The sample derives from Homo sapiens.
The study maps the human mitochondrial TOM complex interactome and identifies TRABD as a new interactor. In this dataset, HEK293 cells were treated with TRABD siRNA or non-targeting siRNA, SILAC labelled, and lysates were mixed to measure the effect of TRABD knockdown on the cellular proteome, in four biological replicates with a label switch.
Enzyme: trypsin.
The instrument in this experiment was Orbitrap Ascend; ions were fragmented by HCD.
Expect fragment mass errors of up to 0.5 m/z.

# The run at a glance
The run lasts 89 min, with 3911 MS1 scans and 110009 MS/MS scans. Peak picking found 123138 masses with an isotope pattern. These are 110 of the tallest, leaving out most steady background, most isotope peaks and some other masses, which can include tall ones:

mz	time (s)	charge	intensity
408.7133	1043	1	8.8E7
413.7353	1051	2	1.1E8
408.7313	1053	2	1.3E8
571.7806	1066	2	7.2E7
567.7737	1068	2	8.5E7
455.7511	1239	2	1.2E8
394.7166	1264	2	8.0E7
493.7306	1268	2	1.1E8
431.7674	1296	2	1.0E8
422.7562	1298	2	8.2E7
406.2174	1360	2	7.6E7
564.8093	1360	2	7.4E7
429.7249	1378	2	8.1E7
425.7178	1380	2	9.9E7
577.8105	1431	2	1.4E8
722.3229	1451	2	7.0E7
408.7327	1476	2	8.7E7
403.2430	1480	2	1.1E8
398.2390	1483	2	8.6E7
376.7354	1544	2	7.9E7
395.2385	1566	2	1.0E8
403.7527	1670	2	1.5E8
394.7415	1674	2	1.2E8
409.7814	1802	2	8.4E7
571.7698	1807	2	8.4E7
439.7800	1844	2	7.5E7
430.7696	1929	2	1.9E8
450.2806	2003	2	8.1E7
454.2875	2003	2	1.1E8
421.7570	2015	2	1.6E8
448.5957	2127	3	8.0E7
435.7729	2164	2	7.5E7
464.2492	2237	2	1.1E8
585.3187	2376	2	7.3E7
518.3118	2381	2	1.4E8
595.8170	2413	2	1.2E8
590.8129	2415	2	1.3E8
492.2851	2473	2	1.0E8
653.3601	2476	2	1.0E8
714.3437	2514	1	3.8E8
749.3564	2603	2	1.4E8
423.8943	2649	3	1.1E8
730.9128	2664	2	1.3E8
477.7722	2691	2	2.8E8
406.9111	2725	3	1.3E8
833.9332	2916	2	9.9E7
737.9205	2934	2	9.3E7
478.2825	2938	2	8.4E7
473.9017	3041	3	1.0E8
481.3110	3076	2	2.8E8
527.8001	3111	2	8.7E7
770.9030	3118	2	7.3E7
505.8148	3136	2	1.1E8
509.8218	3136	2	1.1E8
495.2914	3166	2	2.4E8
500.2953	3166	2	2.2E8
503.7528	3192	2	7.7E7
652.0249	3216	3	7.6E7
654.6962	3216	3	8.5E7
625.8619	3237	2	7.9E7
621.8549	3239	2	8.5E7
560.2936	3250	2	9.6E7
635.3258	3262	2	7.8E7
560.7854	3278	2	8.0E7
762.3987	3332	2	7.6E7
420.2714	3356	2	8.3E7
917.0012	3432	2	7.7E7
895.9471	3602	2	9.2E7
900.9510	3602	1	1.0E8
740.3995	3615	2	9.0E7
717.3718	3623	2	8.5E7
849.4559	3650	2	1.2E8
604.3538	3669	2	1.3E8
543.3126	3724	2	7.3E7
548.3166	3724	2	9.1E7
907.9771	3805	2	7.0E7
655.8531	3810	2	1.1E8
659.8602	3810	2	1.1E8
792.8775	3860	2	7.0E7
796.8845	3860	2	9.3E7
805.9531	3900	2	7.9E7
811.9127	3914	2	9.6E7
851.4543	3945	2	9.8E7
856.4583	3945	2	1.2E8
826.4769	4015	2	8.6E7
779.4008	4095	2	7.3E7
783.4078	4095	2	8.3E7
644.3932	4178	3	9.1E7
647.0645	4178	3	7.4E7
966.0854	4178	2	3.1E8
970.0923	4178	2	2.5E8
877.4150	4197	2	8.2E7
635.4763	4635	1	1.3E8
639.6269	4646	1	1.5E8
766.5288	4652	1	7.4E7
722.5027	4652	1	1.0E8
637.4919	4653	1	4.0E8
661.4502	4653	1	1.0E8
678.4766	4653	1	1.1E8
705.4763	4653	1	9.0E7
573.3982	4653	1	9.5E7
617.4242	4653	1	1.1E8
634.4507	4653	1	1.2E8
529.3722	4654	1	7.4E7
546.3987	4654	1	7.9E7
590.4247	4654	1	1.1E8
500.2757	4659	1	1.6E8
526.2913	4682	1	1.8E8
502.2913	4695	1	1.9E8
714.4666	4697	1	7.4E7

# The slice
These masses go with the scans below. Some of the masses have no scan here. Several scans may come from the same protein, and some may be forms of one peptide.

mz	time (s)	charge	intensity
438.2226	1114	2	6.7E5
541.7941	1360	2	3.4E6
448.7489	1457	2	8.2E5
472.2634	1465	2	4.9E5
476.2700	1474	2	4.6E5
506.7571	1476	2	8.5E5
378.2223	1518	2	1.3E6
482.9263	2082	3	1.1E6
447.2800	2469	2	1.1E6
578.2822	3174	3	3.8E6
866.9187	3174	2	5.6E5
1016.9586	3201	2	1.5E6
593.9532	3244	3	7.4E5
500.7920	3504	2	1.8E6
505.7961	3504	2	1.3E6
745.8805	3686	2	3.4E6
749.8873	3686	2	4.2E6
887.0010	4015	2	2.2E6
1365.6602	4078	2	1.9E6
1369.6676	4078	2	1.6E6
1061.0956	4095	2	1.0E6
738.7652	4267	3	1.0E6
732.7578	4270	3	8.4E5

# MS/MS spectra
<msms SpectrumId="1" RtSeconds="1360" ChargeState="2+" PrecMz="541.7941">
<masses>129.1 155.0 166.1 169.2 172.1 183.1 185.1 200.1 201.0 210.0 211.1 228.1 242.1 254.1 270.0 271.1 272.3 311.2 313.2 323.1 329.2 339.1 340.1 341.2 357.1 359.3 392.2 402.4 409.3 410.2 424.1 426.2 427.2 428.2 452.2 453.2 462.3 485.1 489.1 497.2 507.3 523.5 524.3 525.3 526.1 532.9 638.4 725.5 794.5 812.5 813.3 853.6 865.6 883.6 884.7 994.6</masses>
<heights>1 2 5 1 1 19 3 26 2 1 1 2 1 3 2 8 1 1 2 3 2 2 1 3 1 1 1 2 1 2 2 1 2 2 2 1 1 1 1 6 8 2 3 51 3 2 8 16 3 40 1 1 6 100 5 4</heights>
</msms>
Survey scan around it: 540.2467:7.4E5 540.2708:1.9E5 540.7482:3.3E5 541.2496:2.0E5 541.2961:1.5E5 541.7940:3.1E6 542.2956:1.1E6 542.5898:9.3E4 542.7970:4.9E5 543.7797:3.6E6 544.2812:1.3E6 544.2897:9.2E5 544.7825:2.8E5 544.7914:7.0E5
Suggested sequence: AQASSIPVGSR(+10) 99%
Protein: Tubulin-folding cofactor B (TBCB, Q99426)
Marked peaks:
- 883.6: y9
- 525.3: y5
- 812.5: y8
- 200.1: b2
- 183.1: b2-17
- 725.5: y7
- 638.4: y6
- 271.1: b3
- 507.3: y5-18
- 865.6: y9-18
- 884.7: y9 M+1
- 994.6: y10-17
- 185.1: y1
- 526.1: y5 M+1
- 341.2: b4-17
- 813.3: y8 M+1

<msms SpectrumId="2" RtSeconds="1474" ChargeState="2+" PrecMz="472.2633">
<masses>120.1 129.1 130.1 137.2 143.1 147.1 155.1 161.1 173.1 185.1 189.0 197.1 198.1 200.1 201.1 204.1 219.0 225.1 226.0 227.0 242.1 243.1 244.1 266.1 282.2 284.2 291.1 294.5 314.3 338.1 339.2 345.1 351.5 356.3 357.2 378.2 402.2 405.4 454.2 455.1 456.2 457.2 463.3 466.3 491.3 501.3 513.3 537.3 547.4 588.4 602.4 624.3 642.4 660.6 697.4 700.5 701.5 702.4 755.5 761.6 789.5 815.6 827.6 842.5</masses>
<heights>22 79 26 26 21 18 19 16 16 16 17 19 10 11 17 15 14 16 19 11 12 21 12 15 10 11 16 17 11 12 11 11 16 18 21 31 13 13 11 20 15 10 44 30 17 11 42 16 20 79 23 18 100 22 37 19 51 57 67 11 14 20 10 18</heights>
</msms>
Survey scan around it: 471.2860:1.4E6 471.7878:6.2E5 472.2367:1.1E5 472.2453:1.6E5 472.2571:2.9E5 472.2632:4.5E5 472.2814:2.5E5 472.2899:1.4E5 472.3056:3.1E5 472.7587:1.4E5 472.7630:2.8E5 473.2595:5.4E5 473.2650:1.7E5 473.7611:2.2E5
Suggested sequence: QNLPLSSGK 99%
Protein: 3-mercaptopyruvate sulfurtransferase (MPST, P25325)
Marked peaks:
- 129.1: y1-18
- 588.4: y6
- 701.5: y7
- 463.3: p-18^2
- 378.2: y4
- 243.1: b2
- 815.6: y8
- 226.0: b2-17
- 147.1: y1
- 356.3: b3
- 491.3: y5
- 291.1: y3
- 351.5: y7^2
- 225.1: b2-18
- 204.1: y2

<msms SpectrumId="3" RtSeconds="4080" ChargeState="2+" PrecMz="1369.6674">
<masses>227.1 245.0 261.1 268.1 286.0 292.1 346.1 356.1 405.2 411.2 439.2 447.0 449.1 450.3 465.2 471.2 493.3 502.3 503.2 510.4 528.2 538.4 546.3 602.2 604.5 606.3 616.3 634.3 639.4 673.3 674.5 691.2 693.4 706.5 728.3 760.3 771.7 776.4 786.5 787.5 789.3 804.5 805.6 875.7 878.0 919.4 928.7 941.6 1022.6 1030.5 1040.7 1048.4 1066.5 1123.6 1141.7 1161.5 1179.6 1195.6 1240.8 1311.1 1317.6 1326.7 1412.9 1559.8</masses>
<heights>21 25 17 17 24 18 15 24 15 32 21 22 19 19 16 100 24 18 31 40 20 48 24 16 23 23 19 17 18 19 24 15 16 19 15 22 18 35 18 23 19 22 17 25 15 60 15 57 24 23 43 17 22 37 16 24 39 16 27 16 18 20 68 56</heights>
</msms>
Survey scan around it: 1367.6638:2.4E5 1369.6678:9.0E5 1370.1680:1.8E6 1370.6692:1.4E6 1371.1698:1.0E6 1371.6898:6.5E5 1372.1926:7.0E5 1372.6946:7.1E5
Suggested sequence: YGAFVK(+8)PAVVTVGDFPEEDYGLDEI 99%
Protein: Tubulin-folding cofactor B (TBCB, Q99426)
Marked peaks:
- 1412.9: b14
- 941.6: b9
- 1559.8: b15
- 538.4: b5
- 1040.7: b10
- 510.4: a5
- 1179.6: y10
- 411.2: a4
- 1240.8: b12
- 1161.5: y10-18
- 546.3: y5
- 674.5: b6
- 1022.6: b10-18
- 439.2: b4
- 1326.7: y11
- 292.1: b3
- 261.1: y2
- 1141.7: b11

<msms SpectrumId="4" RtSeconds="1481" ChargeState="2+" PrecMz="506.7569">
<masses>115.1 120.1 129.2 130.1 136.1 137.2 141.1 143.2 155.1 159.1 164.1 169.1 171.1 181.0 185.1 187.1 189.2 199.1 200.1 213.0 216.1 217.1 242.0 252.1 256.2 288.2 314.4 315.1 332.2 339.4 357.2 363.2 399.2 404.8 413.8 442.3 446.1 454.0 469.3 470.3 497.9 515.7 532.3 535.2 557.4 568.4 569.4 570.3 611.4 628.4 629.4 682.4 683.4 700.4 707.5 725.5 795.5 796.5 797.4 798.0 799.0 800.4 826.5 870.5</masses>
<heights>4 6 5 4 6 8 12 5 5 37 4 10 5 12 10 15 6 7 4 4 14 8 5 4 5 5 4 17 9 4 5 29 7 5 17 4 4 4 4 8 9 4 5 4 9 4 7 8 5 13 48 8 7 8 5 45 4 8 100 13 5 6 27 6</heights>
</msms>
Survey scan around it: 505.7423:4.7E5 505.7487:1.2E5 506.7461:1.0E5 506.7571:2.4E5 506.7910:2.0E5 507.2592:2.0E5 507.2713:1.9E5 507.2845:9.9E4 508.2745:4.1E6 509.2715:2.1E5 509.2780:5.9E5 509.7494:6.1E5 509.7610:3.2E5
Suggested sequence: SQPAPAEFR(+10) 99%
Protein: 3-mercaptopyruvate sulfurtransferase (MPST, P25325)
Marked peaks:
- 797.4: y7
- 629.4: y5
- 315.1: y5^2 or y2-17
- 216.1: b2
- 185.1: y1
- 497.9: p-18^2
- 332.2: y2
- 700.4: y6
- 682.4: y6-18
- 199.1: b2-17
- 399.2: y7^2
- 120.1: immonium F
- 800.4: a8
- 611.4: y5-18
- 532.3: y4
- 535.2: b6-17

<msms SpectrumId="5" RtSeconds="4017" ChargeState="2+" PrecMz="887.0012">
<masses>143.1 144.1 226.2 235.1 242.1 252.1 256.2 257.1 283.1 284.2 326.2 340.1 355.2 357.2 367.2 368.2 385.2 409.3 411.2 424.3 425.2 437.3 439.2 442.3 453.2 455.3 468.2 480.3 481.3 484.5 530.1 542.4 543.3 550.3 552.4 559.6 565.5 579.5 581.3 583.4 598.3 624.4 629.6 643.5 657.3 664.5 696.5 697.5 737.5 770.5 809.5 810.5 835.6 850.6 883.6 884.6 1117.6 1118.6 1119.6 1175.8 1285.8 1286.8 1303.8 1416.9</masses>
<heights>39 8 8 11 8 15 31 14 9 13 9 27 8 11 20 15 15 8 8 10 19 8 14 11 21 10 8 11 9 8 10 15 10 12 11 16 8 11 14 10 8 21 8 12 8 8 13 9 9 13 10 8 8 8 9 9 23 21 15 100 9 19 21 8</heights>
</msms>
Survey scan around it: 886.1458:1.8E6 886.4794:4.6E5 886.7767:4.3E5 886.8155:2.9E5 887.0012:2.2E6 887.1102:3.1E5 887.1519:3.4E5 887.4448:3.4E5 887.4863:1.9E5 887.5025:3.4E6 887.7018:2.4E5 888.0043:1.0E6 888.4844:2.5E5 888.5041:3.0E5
Suggested sequence: GNAGGIQPDLLISLTAPK(+8) 98%
Protein: NAD(P)H-hydrate epimerase (NAXE, Q8NCW5)
Marked peaks:
- 1175.8: y11
- 340.1: b5-17
- 1303.8: y12
- 624.4: y6
- 453.2: b6-17
- 1286.8: y12-17
- 252.1: y2
- 581.3: b7-17
- 357.2: b5
- 442.3: a6
- 235.1: y2-17
- 424.3: y4
- 283.1: b4-17
- 1285.8: y12-18
- 737.5: y7
- 598.3: b7
- 1416.9: y13
- 226.2: b3-17
- 850.6: y8

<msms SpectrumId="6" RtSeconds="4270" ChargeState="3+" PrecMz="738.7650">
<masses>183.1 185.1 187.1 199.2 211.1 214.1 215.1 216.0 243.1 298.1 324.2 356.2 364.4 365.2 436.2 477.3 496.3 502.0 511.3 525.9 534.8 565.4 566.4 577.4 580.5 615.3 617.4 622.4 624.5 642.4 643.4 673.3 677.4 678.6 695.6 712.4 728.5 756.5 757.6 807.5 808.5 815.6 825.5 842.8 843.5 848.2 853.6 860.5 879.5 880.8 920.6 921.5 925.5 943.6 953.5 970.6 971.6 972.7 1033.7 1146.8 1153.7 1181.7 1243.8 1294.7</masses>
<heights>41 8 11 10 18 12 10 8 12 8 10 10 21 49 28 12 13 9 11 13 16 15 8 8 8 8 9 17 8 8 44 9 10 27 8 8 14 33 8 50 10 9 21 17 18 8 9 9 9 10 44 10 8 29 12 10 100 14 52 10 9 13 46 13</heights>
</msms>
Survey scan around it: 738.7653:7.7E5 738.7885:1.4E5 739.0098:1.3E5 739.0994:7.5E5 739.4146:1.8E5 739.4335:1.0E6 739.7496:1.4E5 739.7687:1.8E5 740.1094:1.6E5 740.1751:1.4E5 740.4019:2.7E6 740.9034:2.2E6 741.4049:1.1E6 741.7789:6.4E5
Suggested sequence: SR(+10)EIFLSQPILLELEAPLK(+8) 99%
Protein: Serine/threonine-protein phosphatase PP1-alpha catalytic subunit (PPP1CA, P62136) (or a close relative)
Marked peaks:
- 971.6: b8
- 1033.7: y9
- 807.5: y7
- 365.2: y3
- 1243.8: y11
- 920.6: y8
- 643.4: b5
- 183.1: y3^2 or b3-18^2
- 756.5: b6
- 943.6: a8
- 436.2: y4
- 678.6: y6
- 825.5: b7-18 or b14^2
- 843.5: b7
- 622.4: y11^2
- 534.8: b9^2
- 565.4: y5
- 972.7: b8 M+1
- 728.5: a6
- 496.3: b4
- 525.9: b9-18^2
- 1181.7: b10
- 1294.7: b11
- 953.5: b8-18
- 1146.8: y10
- 808.5: y7 M+1
- 921.5: y8 M+1
- 815.6: a7
- 615.3: a5
- 925.5: b16^2
- 757.6: b6 M+1
- 695.6: b12-18^2

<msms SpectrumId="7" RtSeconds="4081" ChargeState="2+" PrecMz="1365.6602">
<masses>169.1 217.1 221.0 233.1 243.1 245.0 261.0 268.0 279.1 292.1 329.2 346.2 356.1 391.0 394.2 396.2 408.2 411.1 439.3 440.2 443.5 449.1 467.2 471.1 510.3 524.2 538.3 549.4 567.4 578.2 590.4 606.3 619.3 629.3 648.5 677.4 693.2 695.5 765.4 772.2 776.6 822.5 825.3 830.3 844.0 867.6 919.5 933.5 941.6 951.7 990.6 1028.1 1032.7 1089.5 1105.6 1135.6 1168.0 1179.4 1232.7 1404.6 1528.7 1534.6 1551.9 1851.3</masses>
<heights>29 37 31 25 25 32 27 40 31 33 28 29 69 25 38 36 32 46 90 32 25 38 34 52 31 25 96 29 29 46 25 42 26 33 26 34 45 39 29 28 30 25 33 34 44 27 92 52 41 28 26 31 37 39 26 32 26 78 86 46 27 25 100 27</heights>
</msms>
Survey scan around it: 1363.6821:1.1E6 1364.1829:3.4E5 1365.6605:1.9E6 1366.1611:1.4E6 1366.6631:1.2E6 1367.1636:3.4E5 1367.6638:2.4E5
Relative to scan 3, this peptide measures about 8.01 Da lighter. Recurring here: scan 3's b3, b4, b5, y2 and y10. Moved by the same mass: that scan's b9 to 933.5, b10 to 1032.7, b12 to 1232.7, b15 to 1551.9.
Suggested sequence: YGAFVKPAVVTVGDFPEEDYGLDEI 90%
Protein: Tubulin-folding cofactor B (TBCB, Q99426)
Marked peaks:
- 1551.9: b15
- 538.3: b5
- 439.3: b4
- 1232.7: b12
- 1179.4: y10
- 933.5: b9
- 1032.7: b10
- 292.1: b3
- 440.2: b4 M+1
- 221.0: b2
- 776.6: b15^2
- 261.0: y2
- 1105.6: a11
- 648.5: b6-18
- 243.1: y2-18

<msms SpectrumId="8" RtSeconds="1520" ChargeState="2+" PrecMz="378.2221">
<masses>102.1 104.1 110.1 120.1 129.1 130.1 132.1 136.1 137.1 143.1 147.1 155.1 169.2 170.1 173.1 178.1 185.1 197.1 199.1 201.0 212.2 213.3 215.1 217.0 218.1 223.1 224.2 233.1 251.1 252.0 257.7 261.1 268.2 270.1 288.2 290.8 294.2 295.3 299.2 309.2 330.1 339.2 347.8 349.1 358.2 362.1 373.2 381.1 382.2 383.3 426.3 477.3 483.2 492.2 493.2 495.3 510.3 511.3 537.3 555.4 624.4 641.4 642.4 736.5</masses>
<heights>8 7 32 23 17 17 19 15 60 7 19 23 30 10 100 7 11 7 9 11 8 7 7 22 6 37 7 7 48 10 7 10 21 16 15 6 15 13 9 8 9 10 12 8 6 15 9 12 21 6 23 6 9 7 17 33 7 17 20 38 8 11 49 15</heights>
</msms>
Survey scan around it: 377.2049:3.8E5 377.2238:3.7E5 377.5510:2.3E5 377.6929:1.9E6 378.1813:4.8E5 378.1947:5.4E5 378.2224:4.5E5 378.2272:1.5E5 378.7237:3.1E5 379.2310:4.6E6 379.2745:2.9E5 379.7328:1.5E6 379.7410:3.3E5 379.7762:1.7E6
Suggested sequence: SLESALK(+8) 98%
Protein: Actin-related protein 2/3 complex subunit 1B (ARPC1B, O15143)
Marked peaks:
- 173.1: a2
- 137.1: y1-18
- 555.4: y5
- 426.3: y4
- 155.1: y1
- 268.2: y2
- 537.3: y5-18
- 201.0: b2
- 339.2: y3
- 330.1: b3

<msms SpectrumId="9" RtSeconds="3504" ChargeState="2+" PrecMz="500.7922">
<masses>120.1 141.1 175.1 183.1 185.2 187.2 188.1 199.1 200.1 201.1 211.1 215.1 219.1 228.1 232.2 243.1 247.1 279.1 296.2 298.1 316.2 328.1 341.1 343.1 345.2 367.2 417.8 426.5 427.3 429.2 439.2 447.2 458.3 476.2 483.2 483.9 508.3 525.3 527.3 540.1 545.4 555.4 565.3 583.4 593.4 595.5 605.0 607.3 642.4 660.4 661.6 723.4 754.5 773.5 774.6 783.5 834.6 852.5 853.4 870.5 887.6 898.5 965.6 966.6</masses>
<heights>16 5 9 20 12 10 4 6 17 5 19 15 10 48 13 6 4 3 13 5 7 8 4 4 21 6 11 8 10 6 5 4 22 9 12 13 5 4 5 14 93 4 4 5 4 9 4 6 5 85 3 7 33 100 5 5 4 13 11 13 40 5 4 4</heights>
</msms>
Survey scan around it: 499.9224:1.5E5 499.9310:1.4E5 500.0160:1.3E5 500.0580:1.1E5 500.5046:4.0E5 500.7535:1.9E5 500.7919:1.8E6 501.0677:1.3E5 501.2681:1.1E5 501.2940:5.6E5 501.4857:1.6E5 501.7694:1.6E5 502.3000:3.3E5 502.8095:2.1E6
Suggested sequence: LNLDSIIGR 99%
Protein: Serine/threonine-protein phosphatase PP1-alpha catalytic subunit (PPP1CA, P62136)
Marked peaks:
- 773.5: y7
- 545.4: y5
- 660.4: y6
- 228.1: b2
- 887.6: y8
- 458.3: y4
- 345.2: y3
- 211.1: b2-17
- 200.1: a2
- 215.1: y2-17
- 870.5: y8-17
- 232.2: y2
- 175.1: y1
- 527.3: y5-18
- 642.4: y6-18
- 439.2: b4-17
- 774.6: y7 M+1
- 525.3: b5-18
- 341.1: b3
- 661.6: y6 M+1

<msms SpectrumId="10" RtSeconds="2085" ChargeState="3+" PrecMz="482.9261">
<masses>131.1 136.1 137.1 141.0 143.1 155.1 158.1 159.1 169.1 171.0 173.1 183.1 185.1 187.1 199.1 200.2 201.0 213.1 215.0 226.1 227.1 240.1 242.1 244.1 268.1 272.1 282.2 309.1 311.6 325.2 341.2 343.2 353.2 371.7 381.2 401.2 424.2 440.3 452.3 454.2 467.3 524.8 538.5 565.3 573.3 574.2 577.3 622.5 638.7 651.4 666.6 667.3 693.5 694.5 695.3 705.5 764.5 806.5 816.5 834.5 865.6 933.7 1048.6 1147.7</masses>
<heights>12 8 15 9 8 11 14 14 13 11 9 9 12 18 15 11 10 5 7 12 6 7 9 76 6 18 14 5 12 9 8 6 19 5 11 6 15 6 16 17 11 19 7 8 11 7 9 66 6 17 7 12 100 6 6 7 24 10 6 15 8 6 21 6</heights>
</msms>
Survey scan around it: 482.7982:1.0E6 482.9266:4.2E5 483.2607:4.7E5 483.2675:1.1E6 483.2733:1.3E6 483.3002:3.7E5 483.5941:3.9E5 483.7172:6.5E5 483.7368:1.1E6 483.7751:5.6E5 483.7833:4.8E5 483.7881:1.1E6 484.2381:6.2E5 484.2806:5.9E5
Suggested sequence: IGEVDVEQHTLAK(+8) 99%
Protein: G2/mitotic-specific cyclin-B1 (CCNB1, P14635)
Marked peaks:
- 1048.6: y9
- 353.2: y6^2
- 524.8: y9^2
- 272.1: a3
- 834.5: y7
- 137.1: y1-18
- 282.2: b3-18
- 226.1: y2
- 667.3: y12^2
- 155.1: y1
- 381.2: b4-18
- 467.3: y8^2
- 171.0: b2
- 577.3: y5
- 143.1: a2
- 705.5: y6
- 816.5: y7-18
- 1147.7: y10
- 440.3: y4
- 933.7: y8
- 371.7: b7^2

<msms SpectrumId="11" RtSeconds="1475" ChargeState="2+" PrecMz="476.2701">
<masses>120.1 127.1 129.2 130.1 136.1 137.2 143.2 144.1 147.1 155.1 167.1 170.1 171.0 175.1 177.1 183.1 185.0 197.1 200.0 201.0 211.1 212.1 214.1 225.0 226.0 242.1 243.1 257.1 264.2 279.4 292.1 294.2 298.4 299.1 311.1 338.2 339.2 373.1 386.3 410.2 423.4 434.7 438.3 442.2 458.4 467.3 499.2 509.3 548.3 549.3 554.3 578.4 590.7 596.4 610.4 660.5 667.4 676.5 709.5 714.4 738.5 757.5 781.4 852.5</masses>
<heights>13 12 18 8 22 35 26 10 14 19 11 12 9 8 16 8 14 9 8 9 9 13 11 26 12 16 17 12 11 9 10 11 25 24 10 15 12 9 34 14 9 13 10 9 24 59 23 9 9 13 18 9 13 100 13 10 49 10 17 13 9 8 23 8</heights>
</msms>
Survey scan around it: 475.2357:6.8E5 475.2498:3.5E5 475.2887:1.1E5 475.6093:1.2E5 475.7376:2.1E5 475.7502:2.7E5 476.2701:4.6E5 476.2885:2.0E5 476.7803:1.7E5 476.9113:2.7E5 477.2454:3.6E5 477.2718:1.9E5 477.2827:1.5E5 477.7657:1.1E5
Compared with scan 2, this peptide measures about 8.01 Da heavier. Shared peaks include that scan's b2. Moved by the same mass: scan 2's y1 to 155.1, y2 to 212.1, y3 to 299.1, y4 to 386.3, y5 to 499.2.
Suggested sequence: QNLPLSSGK(+8) 99%
Protein: 3-mercaptopyruvate sulfurtransferase (MPST, P25325)
Marked peaks:
- 596.4: y6
- 467.3: p-18^2
- 137.2: y1-18
- 386.3: y4
- 225.0: b2-18
- 299.1: y3
- 499.2: y5
- 155.1: y1
- 709.5: y7
- 243.1: b2
- 338.2: b3-18
- 549.3: b5-17
- 212.1: y2
- 548.3: b5-18

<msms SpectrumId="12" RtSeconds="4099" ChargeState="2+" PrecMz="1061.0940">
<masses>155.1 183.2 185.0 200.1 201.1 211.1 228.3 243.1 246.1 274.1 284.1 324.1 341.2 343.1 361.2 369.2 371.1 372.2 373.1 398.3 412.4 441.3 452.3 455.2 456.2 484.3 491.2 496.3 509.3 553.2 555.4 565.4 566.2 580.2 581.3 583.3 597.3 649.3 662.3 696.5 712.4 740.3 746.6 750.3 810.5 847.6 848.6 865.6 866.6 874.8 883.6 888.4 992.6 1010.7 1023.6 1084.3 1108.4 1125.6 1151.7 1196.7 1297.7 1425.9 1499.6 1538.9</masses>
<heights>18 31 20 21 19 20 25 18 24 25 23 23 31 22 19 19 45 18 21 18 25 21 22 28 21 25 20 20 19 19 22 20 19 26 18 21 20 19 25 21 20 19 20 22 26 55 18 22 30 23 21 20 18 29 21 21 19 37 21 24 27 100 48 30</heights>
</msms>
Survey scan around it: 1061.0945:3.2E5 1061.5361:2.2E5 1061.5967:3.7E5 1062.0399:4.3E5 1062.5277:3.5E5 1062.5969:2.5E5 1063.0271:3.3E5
Suggested sequence: VLC(cam)PIIQTADYPINLAAIK(+8) 99%
Protein: CLIP-associating protein 2 (CLASP2, O75122) (or a close relative)
Marked peaks:
- 1425.9: y13
- 847.6: y8
- 1125.6: y10
- 1538.9: y14
- 1010.7: y9
- 1297.7: y12
- 1196.7: y11
- 555.4: a5
- 452.3: b4-18
- 583.3: b5
- 373.1: b3
- 696.5: b6
- 565.4: b5-18
- 848.6: y8 M+1
- 155.1: y1

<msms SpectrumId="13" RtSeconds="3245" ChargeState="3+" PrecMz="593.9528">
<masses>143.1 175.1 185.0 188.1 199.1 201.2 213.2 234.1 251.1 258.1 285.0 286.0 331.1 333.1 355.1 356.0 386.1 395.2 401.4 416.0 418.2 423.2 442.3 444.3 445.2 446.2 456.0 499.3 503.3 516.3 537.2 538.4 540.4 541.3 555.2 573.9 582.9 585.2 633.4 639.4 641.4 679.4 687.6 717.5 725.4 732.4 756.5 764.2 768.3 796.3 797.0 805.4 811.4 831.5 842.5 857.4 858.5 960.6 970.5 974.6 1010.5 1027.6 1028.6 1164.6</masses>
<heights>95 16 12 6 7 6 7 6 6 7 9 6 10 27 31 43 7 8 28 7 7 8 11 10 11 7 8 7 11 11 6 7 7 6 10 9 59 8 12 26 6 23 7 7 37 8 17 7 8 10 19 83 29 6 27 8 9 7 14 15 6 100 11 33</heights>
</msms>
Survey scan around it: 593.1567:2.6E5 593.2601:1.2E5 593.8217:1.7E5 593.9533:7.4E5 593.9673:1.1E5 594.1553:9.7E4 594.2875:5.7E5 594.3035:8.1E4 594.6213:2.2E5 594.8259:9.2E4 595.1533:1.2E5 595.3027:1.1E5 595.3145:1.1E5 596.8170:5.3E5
Suggested sequence: (cam)-IC(cam)GDIHGQYYDLLR 85%; none of these 15%
Protein: Serine/threonine-protein phosphatase PP1-alpha catalytic subunit (PPP1CA, P62136) (or a close relative)
Marked peaks:
- 1027.6: y8
- 143.1: a1
- 805.4: y13^2
- 582.9: y9^2
- 725.4: y12^2
- 1164.6: y9
- 401.4: y3
- 842.5: y6
- 639.4: y10^2
- 679.4: y5
- 175.1: y1
- 970.5: y7
- 503.3: b4
- 1028.6: y8 M+1
- 516.3: y4
- 331.1: b2
- 573.9: y9-18^2
- 499.3: y4-17
- 201.2: y3^2

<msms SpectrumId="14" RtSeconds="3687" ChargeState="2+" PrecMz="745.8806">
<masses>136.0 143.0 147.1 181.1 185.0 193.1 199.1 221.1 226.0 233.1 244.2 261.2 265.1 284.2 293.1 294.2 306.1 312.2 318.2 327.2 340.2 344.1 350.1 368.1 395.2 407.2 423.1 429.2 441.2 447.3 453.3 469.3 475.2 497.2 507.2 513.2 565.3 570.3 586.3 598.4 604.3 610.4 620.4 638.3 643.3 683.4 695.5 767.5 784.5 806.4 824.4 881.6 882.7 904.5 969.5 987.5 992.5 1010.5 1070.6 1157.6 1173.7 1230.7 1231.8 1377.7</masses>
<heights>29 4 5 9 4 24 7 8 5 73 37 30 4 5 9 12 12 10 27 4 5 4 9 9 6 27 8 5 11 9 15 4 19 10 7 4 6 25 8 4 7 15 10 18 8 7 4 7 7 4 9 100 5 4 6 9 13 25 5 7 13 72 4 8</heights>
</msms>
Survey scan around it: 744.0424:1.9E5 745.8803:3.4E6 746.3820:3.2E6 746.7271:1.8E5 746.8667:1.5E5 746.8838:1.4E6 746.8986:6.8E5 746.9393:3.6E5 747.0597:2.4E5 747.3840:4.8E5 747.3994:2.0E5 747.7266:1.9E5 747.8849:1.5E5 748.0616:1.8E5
Suggested sequence: LFGYEPTIYYPK 99%
Protein: NAD(P)H-hydrate epimerase (NAXE, Q8NCW5)
Marked peaks:
- 881.6: y7
- 233.1: a2
- 1230.7: y10
- 244.2: y2
- 261.2: b2
- 136.0: immonium Y
- 407.2: y3
- 318.2: b3
- 1010.5: y8
- 570.3: y4
- 610.4: b5
- 453.3: a4
- 992.5: y8-18
- 1173.7: y9
- 441.2: y7^2
- 1377.7: y11
- 683.4: y5
- 767.5: y6-17
- 784.5: y6
- 147.1: y1
- 882.7: y7 M+1
- 1231.8: y10 M+1

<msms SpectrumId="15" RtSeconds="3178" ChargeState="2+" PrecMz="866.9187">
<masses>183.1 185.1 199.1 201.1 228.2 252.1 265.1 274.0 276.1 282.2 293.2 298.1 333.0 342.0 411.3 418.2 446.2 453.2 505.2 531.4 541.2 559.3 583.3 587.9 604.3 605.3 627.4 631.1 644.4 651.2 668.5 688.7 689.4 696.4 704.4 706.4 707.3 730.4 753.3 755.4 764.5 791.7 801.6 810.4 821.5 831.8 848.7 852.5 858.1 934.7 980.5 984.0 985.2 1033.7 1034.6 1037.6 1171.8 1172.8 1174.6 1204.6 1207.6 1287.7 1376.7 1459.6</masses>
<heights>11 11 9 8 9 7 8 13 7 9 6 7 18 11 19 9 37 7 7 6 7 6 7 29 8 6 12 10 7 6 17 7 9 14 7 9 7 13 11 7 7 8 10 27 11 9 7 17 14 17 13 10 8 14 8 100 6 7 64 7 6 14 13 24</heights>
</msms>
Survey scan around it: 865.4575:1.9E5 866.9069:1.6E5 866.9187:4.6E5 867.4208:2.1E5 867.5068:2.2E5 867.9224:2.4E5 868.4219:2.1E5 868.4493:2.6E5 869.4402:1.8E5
Suggested sequence: IC(cam)GDIHGQYYDLLR(+10) 99%
Protein: Serine/threonine-protein phosphatase PP1-alpha catalytic subunit (PPP1CA, P62136) (or a close relative)
Marked peaks:
- 1037.6: y8
- 1174.6: y9
- 446.2: b4
- 587.9: y9^2
- 810.4: y13^2
- 1459.6: y12
- 411.3: y3
- 852.5: y6
- 1287.7: y10
- 696.4: b6
- 858.1: p-18^2
- 730.4: y12^2
- 980.5: y7
- 274.0: b2
- 185.1: y1
- 753.3: b7
- 801.6: y13-18^2
- 418.2: a4
- 689.4: y5
- 604.3: b10^2
- 644.4: y10^2
- 298.1: y2
- 541.2: b5-18
- 531.4: a5
- 559.3: b5
- 1207.6: b10

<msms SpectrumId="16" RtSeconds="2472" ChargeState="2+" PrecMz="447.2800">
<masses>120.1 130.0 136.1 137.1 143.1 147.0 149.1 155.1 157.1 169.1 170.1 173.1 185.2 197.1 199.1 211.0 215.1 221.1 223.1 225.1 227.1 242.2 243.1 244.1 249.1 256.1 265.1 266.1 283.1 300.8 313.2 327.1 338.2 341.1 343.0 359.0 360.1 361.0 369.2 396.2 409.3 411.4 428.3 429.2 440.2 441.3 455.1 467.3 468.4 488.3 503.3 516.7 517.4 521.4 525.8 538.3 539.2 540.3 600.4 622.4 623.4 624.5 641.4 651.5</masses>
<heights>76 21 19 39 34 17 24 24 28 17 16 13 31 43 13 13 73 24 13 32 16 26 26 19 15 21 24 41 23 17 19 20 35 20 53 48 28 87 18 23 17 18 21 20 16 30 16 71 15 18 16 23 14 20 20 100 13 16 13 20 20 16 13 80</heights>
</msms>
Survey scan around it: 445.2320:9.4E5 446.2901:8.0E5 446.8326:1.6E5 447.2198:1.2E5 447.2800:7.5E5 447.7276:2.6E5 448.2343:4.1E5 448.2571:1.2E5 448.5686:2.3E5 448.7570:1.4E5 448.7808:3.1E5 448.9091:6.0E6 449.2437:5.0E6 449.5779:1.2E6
Suggested sequence: ELLAALQK(+8) 99%
Protein: Calcium homeostasis endoplasmic reticulum protein (CHERP, Q8IWX8)
Marked peaks:
- 538.3: y5
- 651.5: y6
- 215.1: a2
- 467.3: y4
- 137.1: y1-18
- 338.2: b3-18
- 225.1: b2-18
- 243.1: b2
- 155.1: y1
- 396.2: y3
- 283.1: y2
- 468.4: y4 M+1
- 539.2: y5 M+1

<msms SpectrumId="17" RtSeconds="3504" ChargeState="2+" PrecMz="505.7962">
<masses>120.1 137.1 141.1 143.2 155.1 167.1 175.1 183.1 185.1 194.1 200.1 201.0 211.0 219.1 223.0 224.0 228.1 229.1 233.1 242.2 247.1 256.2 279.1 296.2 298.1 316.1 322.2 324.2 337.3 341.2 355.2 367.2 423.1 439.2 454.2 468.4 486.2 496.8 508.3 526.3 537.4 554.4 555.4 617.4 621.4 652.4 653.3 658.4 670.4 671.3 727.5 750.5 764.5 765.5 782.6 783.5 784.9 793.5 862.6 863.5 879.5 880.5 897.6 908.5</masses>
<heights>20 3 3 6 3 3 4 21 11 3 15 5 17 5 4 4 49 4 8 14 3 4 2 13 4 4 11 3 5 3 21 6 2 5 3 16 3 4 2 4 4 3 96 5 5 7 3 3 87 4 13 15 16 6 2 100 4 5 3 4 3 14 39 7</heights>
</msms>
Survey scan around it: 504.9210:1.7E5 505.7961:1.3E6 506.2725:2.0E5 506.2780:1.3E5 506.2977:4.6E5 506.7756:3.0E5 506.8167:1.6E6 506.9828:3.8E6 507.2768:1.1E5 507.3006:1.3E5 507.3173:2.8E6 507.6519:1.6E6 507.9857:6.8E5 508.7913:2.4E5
Relative to scan 9, this peptide measures about 10.01 Da heavier. The peaks in common include that scan's b2 and b3. Shifted by that mass: that scan's y1 to 185.1, y2 to 242.2, y3 to 355.2, y4 to 468.4, y5 to 555.4.
Suggested sequence: LNLDSIIGR(+10) 99%
Protein: Serine/threonine-protein phosphatase PP1-alpha catalytic subunit (PPP1CA, P62136)
Marked peaks:
- 783.5: y7
- 555.4: y5
- 670.4: y6
- 228.1: b2
- 897.6: y8
- 355.2: y3
- 211.0: b2-17
- 468.4: y4
- 200.1: a2
- 880.5: y8-17
- 242.2: y2
- 185.1: y1
- 652.4: y6-18
- 439.2: b4-17
- 337.3: y3-18
- 526.3: b5-17
- 537.4: y5-18
- 671.3: y6 M+1
- 496.8: p-18^2
- 341.2: b3
- 324.2: b3-17
- 879.5: y8-18

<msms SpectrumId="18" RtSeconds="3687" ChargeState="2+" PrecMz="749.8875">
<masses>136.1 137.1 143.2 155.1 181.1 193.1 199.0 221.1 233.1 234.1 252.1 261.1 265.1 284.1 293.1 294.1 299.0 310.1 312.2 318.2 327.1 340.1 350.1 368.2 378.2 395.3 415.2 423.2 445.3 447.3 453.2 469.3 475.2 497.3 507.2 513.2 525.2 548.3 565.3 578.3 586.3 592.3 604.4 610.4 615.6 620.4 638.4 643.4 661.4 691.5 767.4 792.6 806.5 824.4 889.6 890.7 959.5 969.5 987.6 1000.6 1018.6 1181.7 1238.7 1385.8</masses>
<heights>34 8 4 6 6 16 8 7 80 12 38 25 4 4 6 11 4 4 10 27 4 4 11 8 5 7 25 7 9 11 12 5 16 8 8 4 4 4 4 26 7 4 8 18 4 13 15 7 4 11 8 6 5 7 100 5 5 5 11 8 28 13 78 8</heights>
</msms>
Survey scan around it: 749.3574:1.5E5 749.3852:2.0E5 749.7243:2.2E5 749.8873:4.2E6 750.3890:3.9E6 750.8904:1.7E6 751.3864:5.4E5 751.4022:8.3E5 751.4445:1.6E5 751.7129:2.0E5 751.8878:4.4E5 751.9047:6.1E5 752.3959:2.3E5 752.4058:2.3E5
Relative to scan 14, this peptide measures about 8.01 Da heavier. Shared peaks include that scan's b2, b3 and b5. Moved by the same mass: that scan's y1 to 155.1, y2 to 252.1, y3 to 415.2, y4 to 578.3, y5 to 691.5.
Suggested sequence: LFGYEPTIYYPK(+8) 99%
Protein: NAD(P)H-hydrate epimerase (NAXE, Q8NCW5)
Marked peaks:
- 889.6: y7
- 233.1: a2
- 1238.7: y10
- 252.1: y2
- 136.1: immonium Y
- 1018.6: y8
- 318.2: b3
- 578.3: y4
- 415.2: y3
- 261.1: b2
- 610.4: b5
- 1181.7: y9
- 453.2: a4
- 691.5: y5
- 445.3: y7^2
- 1385.8: y11
- 1000.6: y8-18
- 155.1: y1
- 792.6: y6
- 890.7: y7 M+1
- 592.3: b5-18

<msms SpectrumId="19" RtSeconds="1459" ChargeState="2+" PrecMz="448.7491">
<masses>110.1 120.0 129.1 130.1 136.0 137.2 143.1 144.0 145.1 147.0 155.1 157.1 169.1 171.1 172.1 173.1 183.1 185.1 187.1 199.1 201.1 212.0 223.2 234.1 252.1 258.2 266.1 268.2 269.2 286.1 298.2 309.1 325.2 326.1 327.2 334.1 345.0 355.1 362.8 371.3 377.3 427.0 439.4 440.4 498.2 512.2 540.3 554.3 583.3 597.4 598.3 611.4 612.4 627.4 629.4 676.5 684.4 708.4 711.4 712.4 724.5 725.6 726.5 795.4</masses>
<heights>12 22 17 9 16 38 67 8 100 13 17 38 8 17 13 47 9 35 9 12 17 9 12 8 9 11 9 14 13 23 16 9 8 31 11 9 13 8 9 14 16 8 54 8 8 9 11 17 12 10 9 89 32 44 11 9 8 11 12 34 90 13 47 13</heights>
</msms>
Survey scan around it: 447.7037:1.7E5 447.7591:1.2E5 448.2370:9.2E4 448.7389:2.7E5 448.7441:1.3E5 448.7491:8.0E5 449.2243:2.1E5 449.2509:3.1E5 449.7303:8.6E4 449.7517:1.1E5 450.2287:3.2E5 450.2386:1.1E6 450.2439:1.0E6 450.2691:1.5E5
Suggested sequence: TALGDIGNK(+8) 99%
Protein: G2/mitotic-specific cyclin-B1 (CCNB1, P14635)
Marked peaks:
- 145.1: a2
- 724.5: y7
- 611.4: y6
- 439.4: y4
- 173.1: b2
- 137.2: y1-18
- 612.4: y6 M+1
- 326.1: y3
- 286.1: b3
- 155.1: y1 or b2-18
- 554.3: y5
- 268.2: b3-18
- 795.4: y8
- 725.6: y7 M+1
- 258.2: a3
- 362.8: y7^2
- 440.4: y4 M+1
- 325.2: b4-18

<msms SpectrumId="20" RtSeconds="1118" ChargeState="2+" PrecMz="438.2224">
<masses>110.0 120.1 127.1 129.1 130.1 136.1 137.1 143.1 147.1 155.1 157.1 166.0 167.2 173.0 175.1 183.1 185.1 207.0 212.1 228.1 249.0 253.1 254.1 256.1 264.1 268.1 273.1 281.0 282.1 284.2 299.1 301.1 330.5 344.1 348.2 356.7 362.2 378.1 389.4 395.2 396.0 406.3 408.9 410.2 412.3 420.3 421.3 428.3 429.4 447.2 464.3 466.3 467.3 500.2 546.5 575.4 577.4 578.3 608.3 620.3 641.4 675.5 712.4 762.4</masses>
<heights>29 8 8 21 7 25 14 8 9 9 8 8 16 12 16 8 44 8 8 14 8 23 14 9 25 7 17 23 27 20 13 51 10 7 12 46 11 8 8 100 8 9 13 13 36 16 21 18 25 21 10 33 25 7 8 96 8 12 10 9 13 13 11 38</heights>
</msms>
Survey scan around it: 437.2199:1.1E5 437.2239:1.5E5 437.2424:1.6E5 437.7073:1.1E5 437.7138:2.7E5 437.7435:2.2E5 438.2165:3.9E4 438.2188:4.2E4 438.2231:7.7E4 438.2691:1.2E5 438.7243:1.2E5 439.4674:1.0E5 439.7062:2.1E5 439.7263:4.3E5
Suggested sequence: YHYLGGR(+10) 99%
Protein: NAD(P)H-hydrate epimerase (NAXE, Q8NCW5)
Marked peaks:
- 575.4: y5
- 301.1: b2
- 356.7: y6^2
- 185.1: y1
- 412.3: y4
- 110.0: immonium H
- 429.4: p-18^2
- 273.1: a2
- 167.2: y1-18
- 299.1: y3
- 712.4: y6
- 464.3: b3
- 577.4: b4
- 207.0: y4^2

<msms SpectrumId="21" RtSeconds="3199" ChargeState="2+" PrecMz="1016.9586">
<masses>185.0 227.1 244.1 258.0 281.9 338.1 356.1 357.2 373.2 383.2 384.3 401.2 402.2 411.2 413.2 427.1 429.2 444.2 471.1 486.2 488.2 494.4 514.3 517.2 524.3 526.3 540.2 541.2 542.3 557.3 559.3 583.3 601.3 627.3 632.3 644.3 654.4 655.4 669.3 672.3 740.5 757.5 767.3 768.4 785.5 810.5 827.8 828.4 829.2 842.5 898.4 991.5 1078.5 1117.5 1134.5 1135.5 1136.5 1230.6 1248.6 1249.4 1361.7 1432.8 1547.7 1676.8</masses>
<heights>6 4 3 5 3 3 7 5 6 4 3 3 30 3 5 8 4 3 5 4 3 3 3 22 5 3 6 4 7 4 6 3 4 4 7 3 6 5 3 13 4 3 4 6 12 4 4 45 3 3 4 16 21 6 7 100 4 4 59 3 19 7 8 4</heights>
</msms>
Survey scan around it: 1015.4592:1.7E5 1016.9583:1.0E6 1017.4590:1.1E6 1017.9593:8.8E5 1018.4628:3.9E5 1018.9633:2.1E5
Suggested sequence: LDQEDALLGSYPVDDGC(cam)R(+10) 99%
Protein: Tubulin-folding cofactor B (TBCB, Q99426)
Marked peaks:
- 1135.5: y10
- 1248.6: y11
- 828.4: y7
- 402.2: y3
- 517.2: y4
- 1078.5: y9
- 1361.7: y12
- 991.5: y8
- 672.3: b6
- 785.5: b7
- 1547.7: y14
- 1432.8: y13
- 632.3: y5
- 768.4: b7-17
- 1117.5: y10-18
- 185.0: y1
- 654.4: b6-18
- 1230.6: y11-18
- 767.3: b7-18
- 810.5: y7-18
- 1136.5: y10 M+1
- 486.2: b4
- 1676.8: y15
- 601.3: b5
- 898.4: b8
- 583.3: b5-18
- 644.3: a6
- 1249.4: y11 M+1
- 757.5: a7

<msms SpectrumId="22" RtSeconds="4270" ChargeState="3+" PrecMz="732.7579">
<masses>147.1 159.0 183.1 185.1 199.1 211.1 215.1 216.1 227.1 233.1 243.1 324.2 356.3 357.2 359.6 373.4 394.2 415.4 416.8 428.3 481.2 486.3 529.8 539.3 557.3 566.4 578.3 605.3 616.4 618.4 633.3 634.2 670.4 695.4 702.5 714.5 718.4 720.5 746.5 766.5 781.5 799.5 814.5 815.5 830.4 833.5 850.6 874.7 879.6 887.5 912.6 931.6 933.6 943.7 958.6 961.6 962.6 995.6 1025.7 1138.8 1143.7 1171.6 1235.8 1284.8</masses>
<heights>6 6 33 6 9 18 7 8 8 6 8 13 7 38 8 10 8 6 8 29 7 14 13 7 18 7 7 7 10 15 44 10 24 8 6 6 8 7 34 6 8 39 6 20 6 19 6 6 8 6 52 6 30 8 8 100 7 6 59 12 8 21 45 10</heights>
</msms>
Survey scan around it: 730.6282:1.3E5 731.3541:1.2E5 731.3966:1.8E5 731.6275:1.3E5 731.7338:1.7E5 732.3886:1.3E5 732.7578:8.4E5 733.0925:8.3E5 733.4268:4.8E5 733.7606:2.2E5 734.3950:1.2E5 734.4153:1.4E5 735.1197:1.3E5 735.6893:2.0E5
Suggested sequence: SREIFLSQPILLELEAPLK 99%
Protein: Serine/threonine-protein phosphatase PP1-alpha catalytic subunit (PPP1CA, P62136) (or a close relative)
Marked peaks:
- 961.6: b8
- 1025.7: y9 or b18^2
- 912.6: y8
- 1235.8: y11
- 633.3: b5
- 799.5: y7
- 357.2: y3
- 746.5: b6
- 933.6: a8
- 428.3: y4
- 670.4: y6
- 1171.6: b10
- 815.5: b7-18
- 833.5: b7
- 557.3: y5
- 618.4: y11^2
- 486.3: b4
- 529.8: b9^2
- 1138.8: y10
- 634.2: b5 M+1
- 616.4: b5-17
- 1284.8: b11
- 718.4: a6
- 227.1: b2-17
- 781.5: y7-18
- 962.6: b8 M+1
- 539.3: y5-18
- 481.2: b8^2
- 147.1: y1

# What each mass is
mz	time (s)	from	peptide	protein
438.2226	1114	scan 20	YHYLGGR(+10)	NAXE
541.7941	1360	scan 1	AQASSIPVGSR(+10)	TBCB
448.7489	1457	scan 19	TALGDIGNK(+8)	CCNB1
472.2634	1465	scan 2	QNLPLSSGK	MPST
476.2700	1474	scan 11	QNLPLSSGK(+8)	MPST
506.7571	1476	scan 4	SQPAPAEFR(+10)	MPST
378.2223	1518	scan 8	SLESALK(+8)	ARPC1B
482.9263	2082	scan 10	IGEVDVEQHTLAK(+8)	CCNB1
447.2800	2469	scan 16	ELLAALQK(+8)	CHERP
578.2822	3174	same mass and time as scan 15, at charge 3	IC(cam)GDIHGQYYDLLR(+10)	PPP1CA (or a close relative)
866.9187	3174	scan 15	IC(cam)GDIHGQYYDLLR(+10)	PPP1CA (or a close relative)
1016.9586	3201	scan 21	LDQEDALLGSYPVDDGC(cam)R(+10)	TBCB
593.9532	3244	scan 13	(cam)-IC(cam)GDIHGQYYDLLR	PPP1CA (or a close relative)
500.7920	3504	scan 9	LNLDSIIGR	PPP1CA
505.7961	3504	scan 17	LNLDSIIGR(+10)	PPP1CA
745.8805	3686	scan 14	LFGYEPTIYYPK	NAXE
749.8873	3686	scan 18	LFGYEPTIYYPK(+8)	NAXE
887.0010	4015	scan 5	GNAGGIQPDLLISLTAPK(+8)	NAXE
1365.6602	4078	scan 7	YGAFVKPAVVTVGDFPEEDYGLDEI	TBCB
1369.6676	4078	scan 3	YGAFVK(+8)PAVVTVGDFPEEDYGLDEI	TBCB
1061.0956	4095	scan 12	VLC(cam)PIIQTADYPINLAAIK(+8)	CLASP2 (or a close relative)
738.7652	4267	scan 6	SR(+10)EIFLSQPILLELEAPLK(+8)	PPP1CA (or a close relative)
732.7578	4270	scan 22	SREIFLSQPILLELEAPLK	PPP1CA (or a close relative)

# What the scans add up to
- Scans 1, 3, 7 and 21: 3 peptides of Tubulin-folding cofactor B (TBCB, Q99426). These scans cover residues 67-84, 154-164 and 220-244 of its 244 residues.
- Scans 2, 4 and 11: 2 peptides of 3-mercaptopyruvate sulfurtransferase (MPST, P25325). These scans cover residues 138-155 of its 297 residues.
- Scans 5, 14, 18 and 20: 3 peptides of NAD(P)H-hydrate epimerase (NAXE, Q8NCW5). These scans cover residues 133-144, 228-245 and 255-261 of its 288 residues.
- Scans 6, 9, 13, 15, 17 and 22: 3 peptides of Serine/threonine-protein phosphatase PP1-alpha catalytic subunit (PPP1CA, P62136). These scans cover residues 7-15 and 42-74 of its 330 residues. 2 of the peptides could also come from a close relative.
- Scans 10 and 19: 2 peptides of G2/mitotic-specific cyclin-B1 (CCNB1, P14635). These scans cover residues 43-51 and 312-324 of its 433 residues.